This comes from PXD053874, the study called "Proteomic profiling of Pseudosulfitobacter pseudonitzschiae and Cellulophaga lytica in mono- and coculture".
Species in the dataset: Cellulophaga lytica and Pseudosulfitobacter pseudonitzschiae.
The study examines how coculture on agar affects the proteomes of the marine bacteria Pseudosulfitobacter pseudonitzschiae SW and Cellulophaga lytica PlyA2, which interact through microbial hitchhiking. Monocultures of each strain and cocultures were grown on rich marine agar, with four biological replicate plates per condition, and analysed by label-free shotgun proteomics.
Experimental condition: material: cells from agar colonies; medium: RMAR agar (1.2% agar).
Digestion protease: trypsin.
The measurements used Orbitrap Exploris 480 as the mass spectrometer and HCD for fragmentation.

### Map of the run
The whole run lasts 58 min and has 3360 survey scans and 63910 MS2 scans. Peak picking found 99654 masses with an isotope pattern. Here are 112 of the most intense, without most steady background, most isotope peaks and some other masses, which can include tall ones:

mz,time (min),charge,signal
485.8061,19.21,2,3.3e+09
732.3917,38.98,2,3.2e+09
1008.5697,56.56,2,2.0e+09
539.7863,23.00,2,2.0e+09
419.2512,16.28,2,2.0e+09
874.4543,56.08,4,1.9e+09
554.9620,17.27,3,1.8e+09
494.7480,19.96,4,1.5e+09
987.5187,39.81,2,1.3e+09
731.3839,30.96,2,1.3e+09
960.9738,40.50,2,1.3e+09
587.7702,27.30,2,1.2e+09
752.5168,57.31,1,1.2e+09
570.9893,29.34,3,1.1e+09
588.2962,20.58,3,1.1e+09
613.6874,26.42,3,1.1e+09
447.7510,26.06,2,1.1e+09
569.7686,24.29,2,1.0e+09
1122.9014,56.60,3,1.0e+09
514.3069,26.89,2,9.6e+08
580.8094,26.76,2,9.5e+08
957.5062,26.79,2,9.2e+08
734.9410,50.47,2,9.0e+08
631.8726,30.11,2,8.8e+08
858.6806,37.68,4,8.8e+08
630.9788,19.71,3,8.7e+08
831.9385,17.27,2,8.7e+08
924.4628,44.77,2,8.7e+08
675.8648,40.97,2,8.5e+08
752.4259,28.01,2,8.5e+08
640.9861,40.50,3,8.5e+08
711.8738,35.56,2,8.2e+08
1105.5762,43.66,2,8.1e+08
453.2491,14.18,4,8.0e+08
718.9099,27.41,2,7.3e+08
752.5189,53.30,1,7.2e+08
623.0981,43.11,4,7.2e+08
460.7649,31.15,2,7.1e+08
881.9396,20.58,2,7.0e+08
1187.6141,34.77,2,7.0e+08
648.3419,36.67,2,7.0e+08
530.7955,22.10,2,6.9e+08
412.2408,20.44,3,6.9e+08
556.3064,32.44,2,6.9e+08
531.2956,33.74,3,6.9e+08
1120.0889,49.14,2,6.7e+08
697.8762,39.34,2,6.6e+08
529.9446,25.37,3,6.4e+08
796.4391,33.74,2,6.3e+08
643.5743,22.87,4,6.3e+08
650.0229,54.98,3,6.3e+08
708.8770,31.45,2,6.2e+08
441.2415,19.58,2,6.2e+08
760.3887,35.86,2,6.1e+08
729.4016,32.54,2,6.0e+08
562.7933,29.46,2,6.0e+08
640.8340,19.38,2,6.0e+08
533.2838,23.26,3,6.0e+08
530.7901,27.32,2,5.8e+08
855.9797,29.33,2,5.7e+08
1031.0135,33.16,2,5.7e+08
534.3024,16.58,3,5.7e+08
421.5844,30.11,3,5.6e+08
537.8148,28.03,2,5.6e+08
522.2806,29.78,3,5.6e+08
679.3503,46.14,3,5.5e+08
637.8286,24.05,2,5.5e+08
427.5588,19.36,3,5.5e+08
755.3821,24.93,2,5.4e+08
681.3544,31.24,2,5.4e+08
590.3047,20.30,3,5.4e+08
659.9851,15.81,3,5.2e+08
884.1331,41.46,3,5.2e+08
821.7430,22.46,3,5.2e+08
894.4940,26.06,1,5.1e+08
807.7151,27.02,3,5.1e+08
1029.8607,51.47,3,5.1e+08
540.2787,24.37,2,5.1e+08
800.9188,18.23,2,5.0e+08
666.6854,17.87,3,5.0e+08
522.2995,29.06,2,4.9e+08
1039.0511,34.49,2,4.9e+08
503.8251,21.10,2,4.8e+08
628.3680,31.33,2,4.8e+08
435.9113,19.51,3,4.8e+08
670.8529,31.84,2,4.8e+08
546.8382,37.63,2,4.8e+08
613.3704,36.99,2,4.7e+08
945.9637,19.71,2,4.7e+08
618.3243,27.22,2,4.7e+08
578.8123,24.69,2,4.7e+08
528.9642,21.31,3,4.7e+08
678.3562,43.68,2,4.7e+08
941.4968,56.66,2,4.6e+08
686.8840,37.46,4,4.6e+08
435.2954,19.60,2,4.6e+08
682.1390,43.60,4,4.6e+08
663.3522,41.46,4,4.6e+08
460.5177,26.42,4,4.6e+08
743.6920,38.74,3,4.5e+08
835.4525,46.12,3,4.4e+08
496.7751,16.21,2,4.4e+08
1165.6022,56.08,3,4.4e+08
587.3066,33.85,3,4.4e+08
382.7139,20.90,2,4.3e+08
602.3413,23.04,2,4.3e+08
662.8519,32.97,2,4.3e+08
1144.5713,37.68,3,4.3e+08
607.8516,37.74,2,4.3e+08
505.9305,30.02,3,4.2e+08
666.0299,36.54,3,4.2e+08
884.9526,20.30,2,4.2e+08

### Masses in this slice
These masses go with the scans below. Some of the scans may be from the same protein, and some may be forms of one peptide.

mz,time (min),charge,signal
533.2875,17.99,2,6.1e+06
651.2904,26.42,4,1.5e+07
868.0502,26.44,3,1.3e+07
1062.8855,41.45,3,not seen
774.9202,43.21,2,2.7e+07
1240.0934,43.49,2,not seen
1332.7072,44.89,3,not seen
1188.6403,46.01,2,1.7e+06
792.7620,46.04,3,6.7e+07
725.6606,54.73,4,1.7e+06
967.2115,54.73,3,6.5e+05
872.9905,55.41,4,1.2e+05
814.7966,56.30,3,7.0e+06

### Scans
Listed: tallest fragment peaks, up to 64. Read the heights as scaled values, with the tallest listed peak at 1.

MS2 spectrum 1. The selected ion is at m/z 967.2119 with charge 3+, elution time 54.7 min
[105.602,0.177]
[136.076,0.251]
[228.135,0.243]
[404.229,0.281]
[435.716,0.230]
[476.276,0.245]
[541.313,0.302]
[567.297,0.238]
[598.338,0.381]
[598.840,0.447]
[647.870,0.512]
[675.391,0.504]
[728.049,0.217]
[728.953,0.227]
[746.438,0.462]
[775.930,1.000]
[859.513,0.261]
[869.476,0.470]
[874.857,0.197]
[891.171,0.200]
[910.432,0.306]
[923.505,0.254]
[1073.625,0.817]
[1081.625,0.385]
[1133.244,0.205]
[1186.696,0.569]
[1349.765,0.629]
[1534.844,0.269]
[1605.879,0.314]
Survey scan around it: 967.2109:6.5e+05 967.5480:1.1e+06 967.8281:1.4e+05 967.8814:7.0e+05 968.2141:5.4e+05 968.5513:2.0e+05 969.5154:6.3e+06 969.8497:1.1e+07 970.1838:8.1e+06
Best match: LDGIKDNIVLNVANAYLDVLAAKESLK (probable)
From: Outer membrane efflux protein (Celly_1894, F0RCM0)
Peak labels: 476.276 [y4]; 675.391 [y6]; 746.438 [y7]; 859.513 [y8]; 1073.625 [y10]; 1186.696 [y11]; 1349.765 [y12]; 1534.844 [y14]; 1605.879 [y15]; 891.171 [y25^3]; 869.476 [b8]; 1081.625 [b10]; 541.313 [b10^2]; 598.338 [b11^2]; 647.870 [b12^2]; 775.930 [b15^2]; 228.135 [NI internal]; 136.076 [imm(Y)]; 598.840 [b11^2 M+1]

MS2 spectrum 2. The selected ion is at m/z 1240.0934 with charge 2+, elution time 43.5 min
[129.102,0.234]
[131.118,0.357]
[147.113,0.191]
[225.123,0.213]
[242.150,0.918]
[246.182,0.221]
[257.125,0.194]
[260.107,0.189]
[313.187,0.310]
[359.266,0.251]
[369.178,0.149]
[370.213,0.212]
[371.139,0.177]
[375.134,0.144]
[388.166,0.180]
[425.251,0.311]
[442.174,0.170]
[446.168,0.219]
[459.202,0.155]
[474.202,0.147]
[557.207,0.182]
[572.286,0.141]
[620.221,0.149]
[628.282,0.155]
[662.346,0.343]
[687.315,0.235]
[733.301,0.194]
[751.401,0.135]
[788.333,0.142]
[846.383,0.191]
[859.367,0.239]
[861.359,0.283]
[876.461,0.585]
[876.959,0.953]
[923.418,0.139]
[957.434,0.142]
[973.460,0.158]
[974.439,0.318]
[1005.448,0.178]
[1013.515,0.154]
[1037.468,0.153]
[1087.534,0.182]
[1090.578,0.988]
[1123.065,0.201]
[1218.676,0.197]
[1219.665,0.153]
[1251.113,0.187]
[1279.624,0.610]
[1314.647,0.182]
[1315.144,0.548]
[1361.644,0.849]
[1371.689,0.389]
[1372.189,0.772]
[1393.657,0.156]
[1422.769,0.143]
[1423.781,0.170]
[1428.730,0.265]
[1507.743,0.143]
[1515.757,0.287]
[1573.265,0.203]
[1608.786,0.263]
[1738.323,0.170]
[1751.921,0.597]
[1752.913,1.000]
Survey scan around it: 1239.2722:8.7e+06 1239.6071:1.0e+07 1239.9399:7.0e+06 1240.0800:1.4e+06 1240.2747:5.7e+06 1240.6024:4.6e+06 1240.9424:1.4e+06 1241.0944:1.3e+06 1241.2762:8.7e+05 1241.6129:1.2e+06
Best match: LGESDALGDFLPNLNGSTNGSWSK (possible)
From: Outer membrane efflux protein (Celly_1894, F0RCM0), if the peptide is right
Peak labels: 147.113 [y1]; 923.418 [y9]; 1037.468 [y10]; 1361.644 [y13]; 1005.448 [b10]; 129.102 [y1-H2O]; 369.178 [b4-H2O]

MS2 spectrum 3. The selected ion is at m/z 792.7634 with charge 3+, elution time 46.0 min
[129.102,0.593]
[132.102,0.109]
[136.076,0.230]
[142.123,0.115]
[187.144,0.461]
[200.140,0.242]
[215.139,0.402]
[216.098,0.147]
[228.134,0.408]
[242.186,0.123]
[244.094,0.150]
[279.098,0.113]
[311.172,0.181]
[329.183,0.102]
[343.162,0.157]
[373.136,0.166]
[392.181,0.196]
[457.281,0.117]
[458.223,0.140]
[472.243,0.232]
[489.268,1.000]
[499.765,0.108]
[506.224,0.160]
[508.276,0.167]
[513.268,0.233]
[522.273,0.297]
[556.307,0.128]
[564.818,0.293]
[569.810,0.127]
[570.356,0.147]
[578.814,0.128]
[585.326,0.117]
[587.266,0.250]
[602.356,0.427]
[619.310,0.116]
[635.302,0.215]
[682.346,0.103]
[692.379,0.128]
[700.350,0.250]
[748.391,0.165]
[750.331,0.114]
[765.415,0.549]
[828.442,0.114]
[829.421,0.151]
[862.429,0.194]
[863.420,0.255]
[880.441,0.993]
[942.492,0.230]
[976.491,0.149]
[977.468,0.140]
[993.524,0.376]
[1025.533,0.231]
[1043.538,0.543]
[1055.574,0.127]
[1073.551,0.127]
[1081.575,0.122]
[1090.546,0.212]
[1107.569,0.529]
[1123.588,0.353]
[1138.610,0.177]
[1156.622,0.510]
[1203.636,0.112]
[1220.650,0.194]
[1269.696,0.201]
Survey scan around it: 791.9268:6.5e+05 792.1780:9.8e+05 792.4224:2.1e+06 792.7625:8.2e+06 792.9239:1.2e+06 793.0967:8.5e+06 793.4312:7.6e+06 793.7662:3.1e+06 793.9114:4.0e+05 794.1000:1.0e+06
Best match: LTNEELKNTLLNLDYIKDNL (confident)
From: UDP-glucose 4-epimerase (Celly_2633, F0R9V5)
Peak labels: 132.102 [y1]; 489.268 [y4]; 602.356 [y5]; 765.415 [y6]; 880.441 [y7]; 993.524 [y8]; 1107.569 [y9]; 1220.650 [y10]; 1081.575 [y18^2]; 215.139 [b2]; 329.183 [b3]; 458.223 [b4]; 587.266 [b5]; 700.350 [b6]; 828.442 [b7]; 942.492 [b8]; 1043.538 [b9]; 522.273 [b9^2]; 1156.622 [b10]; 578.814 [b10^2]; 1269.696 [b11]; 692.379 [b12^2]; 228.134 [y2-H2O]; 343.162 [y3-H2O]; 472.243 [y4-NH3]; 585.326 [y5-NH3]; 748.391 [y6-NH3]; 862.429 [y7-H2O]; 863.420 [y7-NH3]; 976.491 [y8-NH3]; 1090.546 [y9-NH3]; 1203.636 [y10-NH3]; 1123.588 [y19-NH3^2]; 311.172 [b3-H2O]; 682.346 [b6-H2O]; 1025.533 [b9-H2O]; 513.268 [b9-H2O^2]; 1138.610 [b10-H2O]; 569.810 [b10-H2O^2]; 187.144 [a2]; 216.098 [TN internal]; 242.186 [LK internal]; 244.094 [NE internal]; 279.098 [DY internal]; 373.136 [NEE internal]; 392.181 [LDY internal]; 457.281 [LKNT internal]; 506.224 [NLDY internal]; 136.076 [imm(Y)]

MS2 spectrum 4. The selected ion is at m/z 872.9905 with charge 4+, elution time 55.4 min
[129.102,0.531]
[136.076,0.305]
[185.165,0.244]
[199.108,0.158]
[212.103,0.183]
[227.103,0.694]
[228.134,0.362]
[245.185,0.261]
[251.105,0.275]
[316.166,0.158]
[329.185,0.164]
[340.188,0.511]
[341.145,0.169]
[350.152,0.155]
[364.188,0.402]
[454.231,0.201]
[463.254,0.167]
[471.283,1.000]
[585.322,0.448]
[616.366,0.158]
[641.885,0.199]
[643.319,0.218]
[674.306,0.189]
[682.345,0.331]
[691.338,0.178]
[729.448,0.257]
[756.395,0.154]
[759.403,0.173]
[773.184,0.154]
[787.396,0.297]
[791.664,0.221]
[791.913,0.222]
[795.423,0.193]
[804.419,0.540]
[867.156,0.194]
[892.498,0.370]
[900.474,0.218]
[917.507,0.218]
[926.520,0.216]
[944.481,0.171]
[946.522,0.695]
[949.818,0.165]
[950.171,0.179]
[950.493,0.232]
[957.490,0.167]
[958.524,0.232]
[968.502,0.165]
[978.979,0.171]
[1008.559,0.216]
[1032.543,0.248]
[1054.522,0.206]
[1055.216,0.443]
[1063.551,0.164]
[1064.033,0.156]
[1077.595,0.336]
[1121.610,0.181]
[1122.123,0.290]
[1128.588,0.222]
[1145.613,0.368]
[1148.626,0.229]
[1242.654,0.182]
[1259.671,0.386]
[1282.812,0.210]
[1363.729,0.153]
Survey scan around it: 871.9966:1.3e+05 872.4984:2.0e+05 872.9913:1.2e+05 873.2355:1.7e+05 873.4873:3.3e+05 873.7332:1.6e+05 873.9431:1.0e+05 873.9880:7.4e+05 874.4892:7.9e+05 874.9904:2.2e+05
Best match: LNTIASQYRLDGIKDNIVLNVANAYLDVLAAK (probable)
From: Outer membrane efflux protein (Celly_1894, F0RCM0)
Peak labels: 616.366 [y6]; 729.448 [y7]; 1077.595 [y10]; 1148.626 [y11]; 228.134 [b2]; 329.185 [b3]; 958.524 [b17^2]; 1121.610 [b20^2]; 129.102 [y1-H2O]; 946.522 [y9-NH3]; 136.076 [imm(Y)]

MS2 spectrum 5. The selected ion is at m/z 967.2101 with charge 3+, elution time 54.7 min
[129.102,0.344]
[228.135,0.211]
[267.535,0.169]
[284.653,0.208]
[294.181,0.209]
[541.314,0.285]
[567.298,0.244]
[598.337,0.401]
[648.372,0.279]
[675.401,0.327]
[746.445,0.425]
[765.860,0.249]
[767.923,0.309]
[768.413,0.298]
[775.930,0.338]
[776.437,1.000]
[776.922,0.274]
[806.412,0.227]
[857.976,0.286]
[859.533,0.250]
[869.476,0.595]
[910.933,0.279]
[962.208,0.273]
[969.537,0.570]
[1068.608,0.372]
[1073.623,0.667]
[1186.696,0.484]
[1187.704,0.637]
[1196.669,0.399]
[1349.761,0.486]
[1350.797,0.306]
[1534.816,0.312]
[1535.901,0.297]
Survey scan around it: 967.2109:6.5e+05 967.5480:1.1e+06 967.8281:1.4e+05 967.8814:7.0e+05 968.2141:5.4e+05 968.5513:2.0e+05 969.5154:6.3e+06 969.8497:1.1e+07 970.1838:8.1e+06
The same precursor as scan 1 and at about the same time. Recurring here: that scan's b10^2, b11^2, b15^2, y6, y7, y10, y11 and y12.
Best match: LDGIKDNIVLNVANAYLDVLAAKESLK (probable)
From: Outer membrane efflux protein (Celly_1894, F0RCM0)
Peak labels: 675.401 [y6]; 746.445 [y7]; 859.533 [y8]; 1073.623 [y10]; 1186.696 [y11]; 1349.761 [y12]; 767.923 [y14^2]; 869.476 [b8]; 541.314 [b10^2]; 598.337 [b11^2]; 775.930 [b15^2]; 129.102 [y1-H2O]; 1068.608 [b20-H2O^2]; 228.135 [NI internal]; 1187.704 [y11 M+1]

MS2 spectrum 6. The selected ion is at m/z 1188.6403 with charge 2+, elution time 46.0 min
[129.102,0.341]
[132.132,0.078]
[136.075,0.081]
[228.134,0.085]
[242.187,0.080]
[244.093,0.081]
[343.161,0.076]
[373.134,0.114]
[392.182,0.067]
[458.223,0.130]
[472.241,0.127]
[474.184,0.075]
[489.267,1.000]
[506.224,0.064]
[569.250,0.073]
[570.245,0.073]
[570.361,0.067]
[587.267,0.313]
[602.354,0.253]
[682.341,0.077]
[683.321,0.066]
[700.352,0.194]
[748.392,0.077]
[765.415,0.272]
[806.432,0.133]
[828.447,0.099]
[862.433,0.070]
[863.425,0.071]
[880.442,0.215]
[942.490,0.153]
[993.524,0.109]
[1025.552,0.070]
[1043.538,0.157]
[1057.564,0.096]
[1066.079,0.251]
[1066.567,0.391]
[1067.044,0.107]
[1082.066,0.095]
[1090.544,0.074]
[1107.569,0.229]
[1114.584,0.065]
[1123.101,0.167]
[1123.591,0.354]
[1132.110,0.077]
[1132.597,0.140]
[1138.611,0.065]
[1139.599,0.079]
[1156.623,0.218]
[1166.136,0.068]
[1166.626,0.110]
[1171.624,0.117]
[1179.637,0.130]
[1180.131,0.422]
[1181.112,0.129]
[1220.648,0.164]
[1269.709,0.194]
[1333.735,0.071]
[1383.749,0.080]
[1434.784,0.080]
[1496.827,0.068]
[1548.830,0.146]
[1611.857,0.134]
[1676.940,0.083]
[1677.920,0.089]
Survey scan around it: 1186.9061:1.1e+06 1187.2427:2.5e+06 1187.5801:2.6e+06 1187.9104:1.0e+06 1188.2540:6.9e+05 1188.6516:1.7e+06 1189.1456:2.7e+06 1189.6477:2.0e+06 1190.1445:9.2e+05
The same neutral mass as scan 3, at another charge and at about the same time. Recurring here: scan 3's b11, y4, y5, y6, y7, y8, y9 and y10.
Best match: LTNEELKNTLLNLDYIKDNL (confident)
From: UDP-glucose 4-epimerase (Celly_2633, F0R9V5)
Peak labels: 489.267 [y4]; 602.354 [y5]; 765.415 [y6]; 880.442 [y7]; 993.524 [y8]; 1107.569 [y9]; 1220.648 [y10]; 1333.735 [y11]; 1434.784 [y12]; 1548.830 [y13]; 458.223 [b4]; 587.267 [b5]; 700.352 [b6]; 828.447 [b7]; 942.490 [b8]; 1043.538 [b9]; 1156.623 [b10]; 1269.709 [b11]; 1383.749 [b12]; 1496.827 [b13]; 1611.857 [b14]; 806.432 [b14^2]; 1066.079 [b18^2]; 228.134 [y2-H2O]; 343.161 [y3-H2O]; 472.241 [y4-NH3]; 748.392 [y6-NH3]; 862.433 [y7-H2O]; 1090.544 [y9-NH3]; 1123.591 [y19-NH3^2]; 570.245 [b5-NH3]; 682.341 [b6-H2O]; 683.321 [b6-NH3]; 1138.611 [b10-H2O]; 1139.599 [b10-NH3]; 1057.564 [b18-NH3^2]; 1114.584 [b19-NH3^2]; 1179.637 [prec-H2O^2]; 1180.131 [prec-NH3^2]; 242.187 [LK internal]; 244.093 [NE internal]; 373.134 [NEE internal]; 392.182 [LDY internal]; 474.184 [TNEE internal]; 506.224 [NLDY internal]; 136.075 [imm(Y)]

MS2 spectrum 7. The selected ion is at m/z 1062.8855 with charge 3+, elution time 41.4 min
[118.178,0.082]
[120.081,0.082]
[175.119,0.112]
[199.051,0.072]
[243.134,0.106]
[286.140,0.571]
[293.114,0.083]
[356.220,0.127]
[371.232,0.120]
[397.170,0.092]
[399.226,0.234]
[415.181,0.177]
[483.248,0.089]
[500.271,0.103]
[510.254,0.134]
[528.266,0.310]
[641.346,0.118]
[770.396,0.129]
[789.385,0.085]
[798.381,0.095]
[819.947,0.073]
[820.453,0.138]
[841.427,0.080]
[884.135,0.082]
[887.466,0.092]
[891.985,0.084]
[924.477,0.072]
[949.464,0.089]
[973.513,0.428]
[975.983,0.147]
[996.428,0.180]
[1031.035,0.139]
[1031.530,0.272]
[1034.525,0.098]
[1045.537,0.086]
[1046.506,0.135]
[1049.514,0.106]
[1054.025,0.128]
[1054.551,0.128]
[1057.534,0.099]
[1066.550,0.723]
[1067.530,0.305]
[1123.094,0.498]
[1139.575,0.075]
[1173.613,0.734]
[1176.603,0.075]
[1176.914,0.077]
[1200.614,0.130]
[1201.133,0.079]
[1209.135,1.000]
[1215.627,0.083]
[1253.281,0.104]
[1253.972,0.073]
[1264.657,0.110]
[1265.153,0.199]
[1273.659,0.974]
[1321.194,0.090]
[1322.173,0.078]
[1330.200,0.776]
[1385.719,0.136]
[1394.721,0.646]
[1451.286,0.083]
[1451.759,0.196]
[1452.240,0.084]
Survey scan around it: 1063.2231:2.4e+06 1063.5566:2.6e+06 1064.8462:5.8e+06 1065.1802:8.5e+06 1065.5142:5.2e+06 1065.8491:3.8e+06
Best match: GDLLELEATIADYEQQKVNGENNVVLRR (probable)
From: Outer membrane efflux protein (Celly_1894, F0RCM0)
Peak labels: 175.119 [y1]; 891.985 [y15^2]; 973.513 [y16^2]; 1031.035 [y17^2]; 1066.550 [y18^2]; 1123.094 [y19^2]; 1173.613 [y20^2]; 1209.135 [y21^2]; 1273.659 [y22^2]; 1330.200 [y23^2]; 1394.721 [y24^2]; 286.140 [b3]; 399.226 [b4]; 528.266 [b5]; 641.346 [b6]; 770.396 [b7]; 841.427 [b8]; 1200.614 [y21-NH3^2]; 1264.657 [y22-H2O^2]; 1265.153 [y22-NH3^2]; 1321.194 [y23-H2O^2]; 1385.719 [y24-H2O^2]; 510.254 [b5-H2O]; 924.477 [b9-H2O]; 1057.534 [b19-NH3^2]; 371.232 [a4]; 500.271 [a5]; 243.134 [LE internal]; 293.114 [YE internal]; 356.220 [LLE internal]; 1031.530 [y17^2 M+1]

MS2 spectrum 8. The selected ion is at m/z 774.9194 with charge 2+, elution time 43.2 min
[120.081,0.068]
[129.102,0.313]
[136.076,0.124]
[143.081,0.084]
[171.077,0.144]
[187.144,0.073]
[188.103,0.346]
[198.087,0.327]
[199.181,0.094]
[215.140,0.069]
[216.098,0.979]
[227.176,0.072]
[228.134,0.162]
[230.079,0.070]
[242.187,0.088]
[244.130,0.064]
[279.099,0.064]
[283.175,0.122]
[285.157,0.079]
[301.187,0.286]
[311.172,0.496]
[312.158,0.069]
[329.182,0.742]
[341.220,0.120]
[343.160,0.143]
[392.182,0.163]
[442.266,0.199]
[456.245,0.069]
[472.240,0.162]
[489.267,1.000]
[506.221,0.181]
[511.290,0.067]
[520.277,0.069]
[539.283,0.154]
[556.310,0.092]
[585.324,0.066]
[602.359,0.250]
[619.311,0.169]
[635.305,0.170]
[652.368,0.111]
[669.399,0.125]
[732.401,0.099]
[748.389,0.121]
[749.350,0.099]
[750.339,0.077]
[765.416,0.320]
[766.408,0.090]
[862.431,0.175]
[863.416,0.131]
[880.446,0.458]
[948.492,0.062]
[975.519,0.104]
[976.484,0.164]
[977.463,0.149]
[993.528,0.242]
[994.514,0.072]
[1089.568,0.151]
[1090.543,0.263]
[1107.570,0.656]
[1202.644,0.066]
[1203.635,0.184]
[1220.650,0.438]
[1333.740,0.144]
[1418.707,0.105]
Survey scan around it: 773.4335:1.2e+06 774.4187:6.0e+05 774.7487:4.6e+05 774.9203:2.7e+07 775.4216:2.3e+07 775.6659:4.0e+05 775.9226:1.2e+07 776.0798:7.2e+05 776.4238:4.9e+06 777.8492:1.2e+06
Relative to scan 6, the neutral mass is about 827.44 Da lighter. Shared peaks include scan 6's y4, y6, y7, y8, y9, y10 and y11. Shifted by that mass: scan 6's b9 to 216.098 (b2 here), b10 to 329.182 (b3 here), b11 to 442.266 (b4 here), b12 to 556.310 (b5 here), b13 to 669.399 (b6 here).
Best match: NTLLNLDYIKDNL (confident)
From: UDP-glucose 4-epimerase (Celly_2633, F0R9V5)
Peak labels: 489.267 [y4]; 765.416 [y6]; 880.446 [y7]; 993.528 [y8]; 1107.570 [y9]; 1220.650 [y10]; 1333.740 [y11]; 216.098 [b2]; 329.182 [b3]; 442.266 [b4]; 556.310 [b5]; 669.399 [b6]; 228.134 [y2-H2O]; 343.160 [y3-H2O]; 472.240 [y4-NH3]; 585.324 [y5-NH3]; 748.389 [y6-NH3]; 862.431 [y7-H2O]; 863.416 [y7-NH3]; 975.519 [y8-H2O]; 1089.568 [y9-H2O]; 1090.543 [y9-NH3]; 1202.644 [y10-H2O]; 1203.635 [y10-NH3]; 198.087 [b2-H2O]; 311.172 [b3-H2O]; 312.158 [b3-NH3]; 539.283 [b5-NH3]; 652.368 [b6-NH3]; 188.103 [a2]; 301.187 [a3]; 766.408 [prec-NH3^2]; 187.144 [TL-CO internal]; 199.181 [LL-CO internal]; 215.140 [TL internal]; 227.176 [LL internal]; 230.079 [DN internal]; 242.187 [IK internal]; 244.130 [KD internal]; 279.099 [DY internal]; 341.220 [LLN internal]; 392.182 [LDY internal]; 456.245 [LNLD internal]; 520.277 [DYIK internal]; 136.076 [imm(Y)]

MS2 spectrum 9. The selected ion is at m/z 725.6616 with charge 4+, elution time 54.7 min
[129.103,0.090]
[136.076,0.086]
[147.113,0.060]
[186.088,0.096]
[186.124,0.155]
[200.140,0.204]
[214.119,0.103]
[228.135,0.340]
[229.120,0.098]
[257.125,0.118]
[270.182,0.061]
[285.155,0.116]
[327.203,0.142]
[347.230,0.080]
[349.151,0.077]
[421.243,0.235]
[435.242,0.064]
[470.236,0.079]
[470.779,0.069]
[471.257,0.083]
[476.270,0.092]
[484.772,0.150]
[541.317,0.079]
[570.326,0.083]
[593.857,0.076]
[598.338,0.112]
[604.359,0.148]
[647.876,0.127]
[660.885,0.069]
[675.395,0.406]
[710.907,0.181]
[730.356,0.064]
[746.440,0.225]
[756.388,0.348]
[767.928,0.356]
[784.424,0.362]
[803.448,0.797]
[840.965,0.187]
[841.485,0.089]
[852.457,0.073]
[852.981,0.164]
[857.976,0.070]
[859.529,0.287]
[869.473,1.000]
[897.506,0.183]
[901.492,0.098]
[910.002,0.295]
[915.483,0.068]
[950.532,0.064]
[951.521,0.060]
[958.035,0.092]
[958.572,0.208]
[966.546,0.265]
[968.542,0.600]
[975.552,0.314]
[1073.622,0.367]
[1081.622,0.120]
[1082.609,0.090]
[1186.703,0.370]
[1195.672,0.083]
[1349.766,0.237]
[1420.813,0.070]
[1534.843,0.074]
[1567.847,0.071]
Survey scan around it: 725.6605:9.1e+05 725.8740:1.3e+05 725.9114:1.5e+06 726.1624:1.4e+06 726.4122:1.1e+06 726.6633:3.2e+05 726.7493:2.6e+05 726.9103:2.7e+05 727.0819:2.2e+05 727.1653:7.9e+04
Same neutral mass as scan 1, in a different charge state and at about the same time. The peaks in common include scan 1's y4, y6, y7, y8, y10, y11, y12 and y14.
Best match: LDGIKDNIVLNVANAYLDVLAAKESLK (confident)
From: Outer membrane efflux protein (Celly_1894, F0RCM0)
Peak labels: 147.113 [y1]; 347.230 [y3]; 476.270 [y4]; 675.395 [y6]; 746.440 [y7]; 859.529 [y8]; 1073.622 [y10]; 1186.703 [y11]; 593.857 [y11^2]; 1349.766 [y12]; 1420.813 [y13]; 710.907 [y13^2]; 1534.843 [y14]; 767.928 [y14^2]; 803.448 [y15^2]; 852.981 [y16^2]; 910.002 [y17^2]; 966.546 [y18^2]; 229.120 [b2]; 756.388 [b7]; 869.473 [b8]; 435.242 [b8^2]; 968.542 [b9]; 484.772 [b9^2]; 1081.622 [b10]; 541.317 [b10^2]; 1195.672 [b11]; 598.338 [b11^2]; 647.876 [b12^2]; 129.103 [y1-H2O]; 901.492 [y17-NH3^2]; 958.035 [y18-NH3^2]; 852.457 [b8-NH3]; 950.532 [b9-H2O]; 951.521 [b9-NH3]; 186.088 [AN internal]; 186.124 [NV-CO internal]; 200.140 [AK internal]; 214.119 [NV internal]; 228.135 [NI internal]; 257.125 [ANA internal]; 285.155 [NVA internal]; 327.203 [NIV internal]; 349.151 [NAY internal]; 471.257 [IKDN internal]; 136.076 [imm(Y)]

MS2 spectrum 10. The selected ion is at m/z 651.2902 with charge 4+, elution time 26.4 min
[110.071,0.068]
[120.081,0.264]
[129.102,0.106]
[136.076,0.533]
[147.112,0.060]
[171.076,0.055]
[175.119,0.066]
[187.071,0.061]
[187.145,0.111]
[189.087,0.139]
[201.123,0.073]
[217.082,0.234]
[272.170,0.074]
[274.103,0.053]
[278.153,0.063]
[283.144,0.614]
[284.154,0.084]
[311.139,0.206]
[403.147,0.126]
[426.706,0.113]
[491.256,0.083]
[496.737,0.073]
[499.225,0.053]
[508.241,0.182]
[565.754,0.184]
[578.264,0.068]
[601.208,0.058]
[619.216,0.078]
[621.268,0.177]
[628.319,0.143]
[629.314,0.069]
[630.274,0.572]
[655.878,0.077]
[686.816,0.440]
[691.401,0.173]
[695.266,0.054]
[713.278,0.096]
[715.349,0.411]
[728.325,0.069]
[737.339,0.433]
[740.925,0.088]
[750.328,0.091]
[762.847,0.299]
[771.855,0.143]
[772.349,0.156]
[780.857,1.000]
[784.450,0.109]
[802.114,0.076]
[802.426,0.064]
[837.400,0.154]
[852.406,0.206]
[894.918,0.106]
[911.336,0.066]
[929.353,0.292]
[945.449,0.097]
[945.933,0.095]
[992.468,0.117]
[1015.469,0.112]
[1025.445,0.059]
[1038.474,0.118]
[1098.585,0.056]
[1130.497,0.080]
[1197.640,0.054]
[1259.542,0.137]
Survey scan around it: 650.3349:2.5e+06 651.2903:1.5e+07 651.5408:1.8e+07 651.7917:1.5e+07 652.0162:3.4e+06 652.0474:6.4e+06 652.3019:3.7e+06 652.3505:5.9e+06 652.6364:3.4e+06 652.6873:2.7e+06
Best match: YFSEGETDISTIEDYHSHNTTR (confident)
From: UDP-glucose 4-epimerase (Celly_2633, F0R9V5)
Peak labels: 175.119 [y1]; 491.256 [y4]; 628.319 [y5]; 715.349 [y6]; 852.406 [y7]; 426.706 [y7^2]; 1015.469 [y8]; 508.241 [y8^2]; 1130.497 [y9]; 565.754 [y9^2]; 1259.542 [y10]; 630.274 [y10^2]; 686.816 [y11^2]; 737.339 [y12^2]; 780.857 [y13^2]; 837.400 [y14^2]; 894.918 [y15^2]; 1038.474 [y18^2]; 311.139 [b2]; 713.278 [b6]; 929.353 [b8]; 621.268 [y10-H2O^2]; 728.325 [y12-H2O^2]; 771.855 [y13-H2O^2]; 772.349 [y13-NH3^2]; 695.266 [b6-H2O]; 911.336 [b8-H2O]; 283.144 [a2]; 171.076 [ST-H2O internal]; 187.071 [EG internal]; 189.087 [ST internal]; 201.123 [IS internal]; 217.082 [SE internal]; 274.103 [SEG internal]; 403.147 [SEGE internal]; 110.071 [imm(H)]; 120.081 [imm(F)]; 136.076 [imm(Y)]

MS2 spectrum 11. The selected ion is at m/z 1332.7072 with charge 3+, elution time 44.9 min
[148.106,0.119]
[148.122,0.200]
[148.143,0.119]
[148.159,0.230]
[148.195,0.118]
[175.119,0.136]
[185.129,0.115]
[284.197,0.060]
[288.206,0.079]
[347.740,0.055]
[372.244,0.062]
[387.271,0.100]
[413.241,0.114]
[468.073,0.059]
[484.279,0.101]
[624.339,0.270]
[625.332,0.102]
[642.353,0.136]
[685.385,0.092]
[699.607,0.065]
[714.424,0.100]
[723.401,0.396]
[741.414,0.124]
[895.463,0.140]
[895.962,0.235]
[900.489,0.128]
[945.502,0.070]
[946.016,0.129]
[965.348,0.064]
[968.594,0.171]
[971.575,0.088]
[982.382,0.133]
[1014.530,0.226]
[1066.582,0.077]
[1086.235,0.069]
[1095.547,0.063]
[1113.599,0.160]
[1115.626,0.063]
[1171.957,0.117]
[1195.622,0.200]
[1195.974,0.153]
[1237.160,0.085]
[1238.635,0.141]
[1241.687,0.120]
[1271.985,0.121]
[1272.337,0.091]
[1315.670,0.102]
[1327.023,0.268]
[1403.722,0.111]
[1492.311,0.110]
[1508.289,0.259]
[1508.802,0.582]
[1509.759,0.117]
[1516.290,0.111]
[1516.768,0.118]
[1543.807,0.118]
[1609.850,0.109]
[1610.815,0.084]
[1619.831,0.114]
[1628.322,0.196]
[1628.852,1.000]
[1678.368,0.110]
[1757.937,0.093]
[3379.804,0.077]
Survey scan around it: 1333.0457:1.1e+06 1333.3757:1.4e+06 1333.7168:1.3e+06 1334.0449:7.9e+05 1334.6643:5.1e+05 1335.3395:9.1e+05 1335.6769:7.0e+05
Best match: ALVEAGTVPKGDLLELEATIADYEQQKVNGENNVVLR (confident)
From: Outer membrane efflux protein (Celly_1894, F0RCM0)
Peak labels: 175.119 [y1]; 288.206 [y2]; 387.271 [y3]; 714.424 [y6]; 900.489 [y8]; 1014.530 [y9]; 1113.599 [y10]; 1241.687 [y11]; 685.385 [y12^2]; 895.463 [y15^2]; 1095.547 [y19^2]; 1195.622 [y21^2]; 1628.322 [y29^2]; 185.129 [b2]; 284.197 [b3]; 413.241 [b4]; 484.279 [b5]; 642.353 [b7]; 741.414 [b8]; 1609.850 [y14-NH3]; 1619.831 [y29-NH3^2]; 624.339 [b7-H2O]; 723.401 [b8-H2O]; 945.502 [b19-H2O^2]; 946.016 [b19-NH3^2]; 1327.023 [prec-NH3^3]; 895.962 [y15^2 M+1]

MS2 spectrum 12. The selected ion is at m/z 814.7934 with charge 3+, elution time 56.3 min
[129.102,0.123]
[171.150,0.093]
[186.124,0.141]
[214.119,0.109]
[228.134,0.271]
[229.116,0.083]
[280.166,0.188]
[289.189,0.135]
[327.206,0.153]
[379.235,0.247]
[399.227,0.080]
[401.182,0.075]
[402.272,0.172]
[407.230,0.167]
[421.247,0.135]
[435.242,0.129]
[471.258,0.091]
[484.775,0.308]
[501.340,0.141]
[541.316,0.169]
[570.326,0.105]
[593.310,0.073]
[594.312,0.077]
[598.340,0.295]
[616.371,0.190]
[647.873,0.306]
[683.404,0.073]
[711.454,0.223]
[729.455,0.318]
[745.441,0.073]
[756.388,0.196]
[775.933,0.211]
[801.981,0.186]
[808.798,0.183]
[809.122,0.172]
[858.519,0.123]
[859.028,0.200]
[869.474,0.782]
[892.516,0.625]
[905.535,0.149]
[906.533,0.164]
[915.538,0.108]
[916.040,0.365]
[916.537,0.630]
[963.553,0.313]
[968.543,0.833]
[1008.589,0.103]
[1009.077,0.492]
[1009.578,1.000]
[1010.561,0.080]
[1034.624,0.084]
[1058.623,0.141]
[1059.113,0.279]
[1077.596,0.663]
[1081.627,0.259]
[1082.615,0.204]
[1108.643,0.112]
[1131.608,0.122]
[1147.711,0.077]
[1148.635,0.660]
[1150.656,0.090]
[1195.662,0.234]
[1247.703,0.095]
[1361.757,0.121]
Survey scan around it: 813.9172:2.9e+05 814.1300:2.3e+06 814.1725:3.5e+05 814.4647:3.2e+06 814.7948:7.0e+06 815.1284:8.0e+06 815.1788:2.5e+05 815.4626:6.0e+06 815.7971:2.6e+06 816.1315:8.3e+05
Relative to scan 5, the neutral mass is about 457.25 Da lighter. Shared peaks include scan 5's b8, b10^2, b11^2 and b15^2. Shifted by that mass: scan 5's y7 to 289.189 (y3 here), y8 to 402.272 (y4 here), y10 to 616.371 (y6 here), y11 to 729.455 (y7 here), y12 to 892.516 (y8 here).
Best match: LDGIKDNIVLNVANAYLDVLAAK (confident)
From: Outer membrane efflux protein (Celly_1894, F0RCM0)
Peak labels: 289.189 [y3]; 402.272 [y4]; 501.340 [y5]; 616.371 [y6]; 729.455 [y7]; 892.516 [y8]; 963.553 [y9]; 1077.596 [y10]; 1148.635 [y11]; 1247.703 [y12]; 1361.757 [y13]; 229.116 [b2]; 399.227 [b4]; 756.388 [b7]; 869.474 [b8]; 435.242 [b8^2]; 968.543 [b9]; 484.775 [b9^2]; 1081.627 [b10]; 541.316 [b10^2]; 1195.662 [b11]; 598.340 [b11^2]; 647.873 [b12^2]; 775.933 [b15^2]; 129.102 [y1-H2O]; 1131.608 [y11-NH3]; 808.798 [prec-H2O^3]; 809.122 [prec-NH3^3]; 186.124 [NV-CO internal]; 214.119 [NV internal]; 228.134 [NI internal]; 327.206 [NIV internal]; 471.258 [IKDN internal]

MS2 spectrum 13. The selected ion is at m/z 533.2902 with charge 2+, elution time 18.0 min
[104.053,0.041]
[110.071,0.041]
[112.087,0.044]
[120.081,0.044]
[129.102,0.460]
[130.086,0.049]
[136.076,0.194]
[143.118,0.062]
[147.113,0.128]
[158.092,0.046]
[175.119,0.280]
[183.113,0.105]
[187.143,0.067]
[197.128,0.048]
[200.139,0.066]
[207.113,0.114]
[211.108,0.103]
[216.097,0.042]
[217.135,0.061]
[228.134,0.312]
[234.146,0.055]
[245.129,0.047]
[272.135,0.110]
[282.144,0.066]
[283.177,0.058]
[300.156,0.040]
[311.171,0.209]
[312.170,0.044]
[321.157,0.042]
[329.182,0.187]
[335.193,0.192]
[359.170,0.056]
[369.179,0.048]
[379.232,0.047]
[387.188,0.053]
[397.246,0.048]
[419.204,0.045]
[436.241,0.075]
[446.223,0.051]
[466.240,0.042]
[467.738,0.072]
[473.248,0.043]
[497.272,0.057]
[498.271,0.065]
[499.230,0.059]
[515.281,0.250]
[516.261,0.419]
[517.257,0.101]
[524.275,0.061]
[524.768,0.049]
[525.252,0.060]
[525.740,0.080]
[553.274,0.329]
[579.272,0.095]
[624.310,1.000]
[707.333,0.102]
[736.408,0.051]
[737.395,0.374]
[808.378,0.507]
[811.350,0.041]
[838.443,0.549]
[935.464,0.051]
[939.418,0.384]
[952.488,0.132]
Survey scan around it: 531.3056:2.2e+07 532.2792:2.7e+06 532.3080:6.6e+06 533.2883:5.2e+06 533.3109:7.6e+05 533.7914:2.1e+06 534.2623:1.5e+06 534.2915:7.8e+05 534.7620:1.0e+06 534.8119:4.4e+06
Best match: LNTIASQYR (confident)
From: Outer membrane efflux protein (Celly_1894, F0RCM0)
Peak labels: 175.119 [y1]; 466.240 [y3]; 553.274 [y4]; 624.310 [y5]; 737.395 [y6]; 838.443 [y7]; 952.488 [y8]; 228.134 [b2]; 329.182 [b3]; 158.092 [y1-NH3]; 321.157 [y2-NH3]; 935.464 [y8-NH3]; 467.738 [y8-H2O^2]; 211.108 [b2-NH3]; 311.171 [b3-H2O]; 200.139 [a2]; 216.097 [NT internal]; 112.087 [imm(R-NH3)]; 136.076 [imm(Y)]
Probable co-eluting peptide: KMTQWSMR, charge 2, m/z 534.26; its peaks: 579.272 [y4]; 707.333 [y5]; 808.378 [y6]; 939.418 [y7]

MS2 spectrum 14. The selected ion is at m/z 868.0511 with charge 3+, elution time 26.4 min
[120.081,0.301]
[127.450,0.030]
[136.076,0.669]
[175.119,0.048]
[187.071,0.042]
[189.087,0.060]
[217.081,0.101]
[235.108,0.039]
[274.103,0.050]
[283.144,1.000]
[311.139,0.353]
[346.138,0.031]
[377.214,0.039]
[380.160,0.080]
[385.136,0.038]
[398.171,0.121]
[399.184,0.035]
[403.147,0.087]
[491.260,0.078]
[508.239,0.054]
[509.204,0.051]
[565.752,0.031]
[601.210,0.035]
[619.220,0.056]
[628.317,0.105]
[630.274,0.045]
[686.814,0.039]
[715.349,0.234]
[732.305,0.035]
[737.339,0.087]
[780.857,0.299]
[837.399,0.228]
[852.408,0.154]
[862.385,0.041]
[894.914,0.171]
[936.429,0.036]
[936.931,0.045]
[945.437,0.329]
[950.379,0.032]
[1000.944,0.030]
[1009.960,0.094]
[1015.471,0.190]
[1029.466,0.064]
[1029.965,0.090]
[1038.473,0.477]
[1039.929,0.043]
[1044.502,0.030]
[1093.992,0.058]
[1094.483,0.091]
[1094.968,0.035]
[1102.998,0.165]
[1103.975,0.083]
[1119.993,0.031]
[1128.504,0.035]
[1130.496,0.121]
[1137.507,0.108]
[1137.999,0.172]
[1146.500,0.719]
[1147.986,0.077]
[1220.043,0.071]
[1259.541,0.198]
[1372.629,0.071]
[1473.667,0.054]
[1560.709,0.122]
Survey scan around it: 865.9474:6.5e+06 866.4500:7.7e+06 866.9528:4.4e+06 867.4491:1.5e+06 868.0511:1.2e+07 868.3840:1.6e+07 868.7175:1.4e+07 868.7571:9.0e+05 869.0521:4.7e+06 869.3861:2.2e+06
Same neutral mass as scan 10, at another charge and at about the same time. The peaks in common include that scan's y10, y10^2, y11^2, y12^2, y13^2, y14^2, y15^2 and y18^2.
Best match: YFSEGETDISTIEDYHSHNTTR (confident)
From: UDP-glucose 4-epimerase (Celly_2633, F0R9V5)
Peak labels: 175.119 [y1]; 377.214 [y3]; 491.260 [y4]; 628.317 [y5]; 715.349 [y6]; 852.408 [y7]; 1015.471 [y8]; 508.239 [y8^2]; 1130.496 [y9]; 565.752 [y9^2]; 1259.541 [y10]; 630.274 [y10^2]; 1372.629 [y11]; 686.814 [y11^2]; 1473.667 [y12]; 737.339 [y12^2]; 1560.709 [y13]; 780.857 [y13^2]; 837.399 [y14^2]; 894.914 [y15^2]; 945.437 [y16^2]; 1009.960 [y17^2]; 1038.473 [y18^2]; 1102.998 [y19^2]; 1146.500 [y20^2]; 1220.043 [y21^2]; 311.139 [b2]; 398.171 [b3]; 936.429 [y16-H2O^2]; 936.931 [y16-NH3^2]; 1000.944 [y17-H2O^2]; 1029.466 [y18-H2O^2]; 1093.992 [y19-H2O^2]; 1094.483 [y19-NH3^2]; 1137.507 [y20-H2O^2]; 1137.999 [y20-NH3^2]; 380.160 [b3-H2O]; 509.204 [b4-H2O]; 283.144 [a2]; 187.071 [EG internal]; 189.087 [ST internal]; 217.081 [SE internal]; 235.108 [FS internal]; 274.103 [SEG internal]; 403.147 [SEGE internal]; 120.081 [imm(F)]; 136.076 [imm(Y)]; 1029.965 [y18-H2O^2 M+1]

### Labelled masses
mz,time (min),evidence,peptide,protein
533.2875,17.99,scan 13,LNTIASQYR,Outer membrane efflux protein (F0RCM0)
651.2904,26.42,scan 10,YFSEGETDISTIEDYHSHNTTR,UDP-glucose 4-epimerase (F0R9V5)
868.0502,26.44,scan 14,YFSEGETDISTIEDYHSHNTTR,UDP-glucose 4-epimerase (F0R9V5)
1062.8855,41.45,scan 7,GDLLELEATIADYEQQKVNGENNVVLRR,Outer membrane efflux protein (F0RCM0)
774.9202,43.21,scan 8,NTLLNLDYIKDNL,UDP-glucose 4-epimerase (F0R9V5)
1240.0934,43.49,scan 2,LGESDALGDFLPNLNGSTNGSWSK (uncertain),"Outer membrane efflux protein (F0RCM0), if the peptide is right"
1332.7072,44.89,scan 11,ALVEAGTVPKGDLLELEATIADYEQQKVNGENNVVLR,Outer membrane efflux protein (F0RCM0)
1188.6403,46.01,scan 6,LTNEELKNTLLNLDYIKDNL,UDP-glucose 4-epimerase (F0R9V5)
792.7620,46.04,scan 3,LTNEELKNTLLNLDYIKDNL,UDP-glucose 4-epimerase (F0R9V5)
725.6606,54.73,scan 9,LDGIKDNIVLNVANAYLDVLAAKESLK,Outer membrane efflux protein (F0RCM0)
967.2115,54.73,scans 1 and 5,LDGIKDNIVLNVANAYLDVLAAKESLK,Outer membrane efflux protein (F0RCM0)
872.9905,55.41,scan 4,LNTIASQYRLDGIKDNIVLNVANAYLDVLAAK,Outer membrane efflux protein (F0RCM0)
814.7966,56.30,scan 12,LDGIKDNIVLNVANAYLDVLAAK,Outer membrane efflux protein (F0RCM0)

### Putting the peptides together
- Scans 1, 4, 5, 7, 9, 11, 12 and 13: 6 peptides of Outer membrane efflux protein (Celly_1894, F0RCM0). These scans cover residues 119-154 and 172-209 of its 443 residues. Scan 2 may belong here too.
- Scans 3, 6, 8, 10 and 14: 3 peptides of UDP-glucose 4-epimerase (Celly_2633, F0R9V5). These scans cover residues 293-334 of its 334 residues.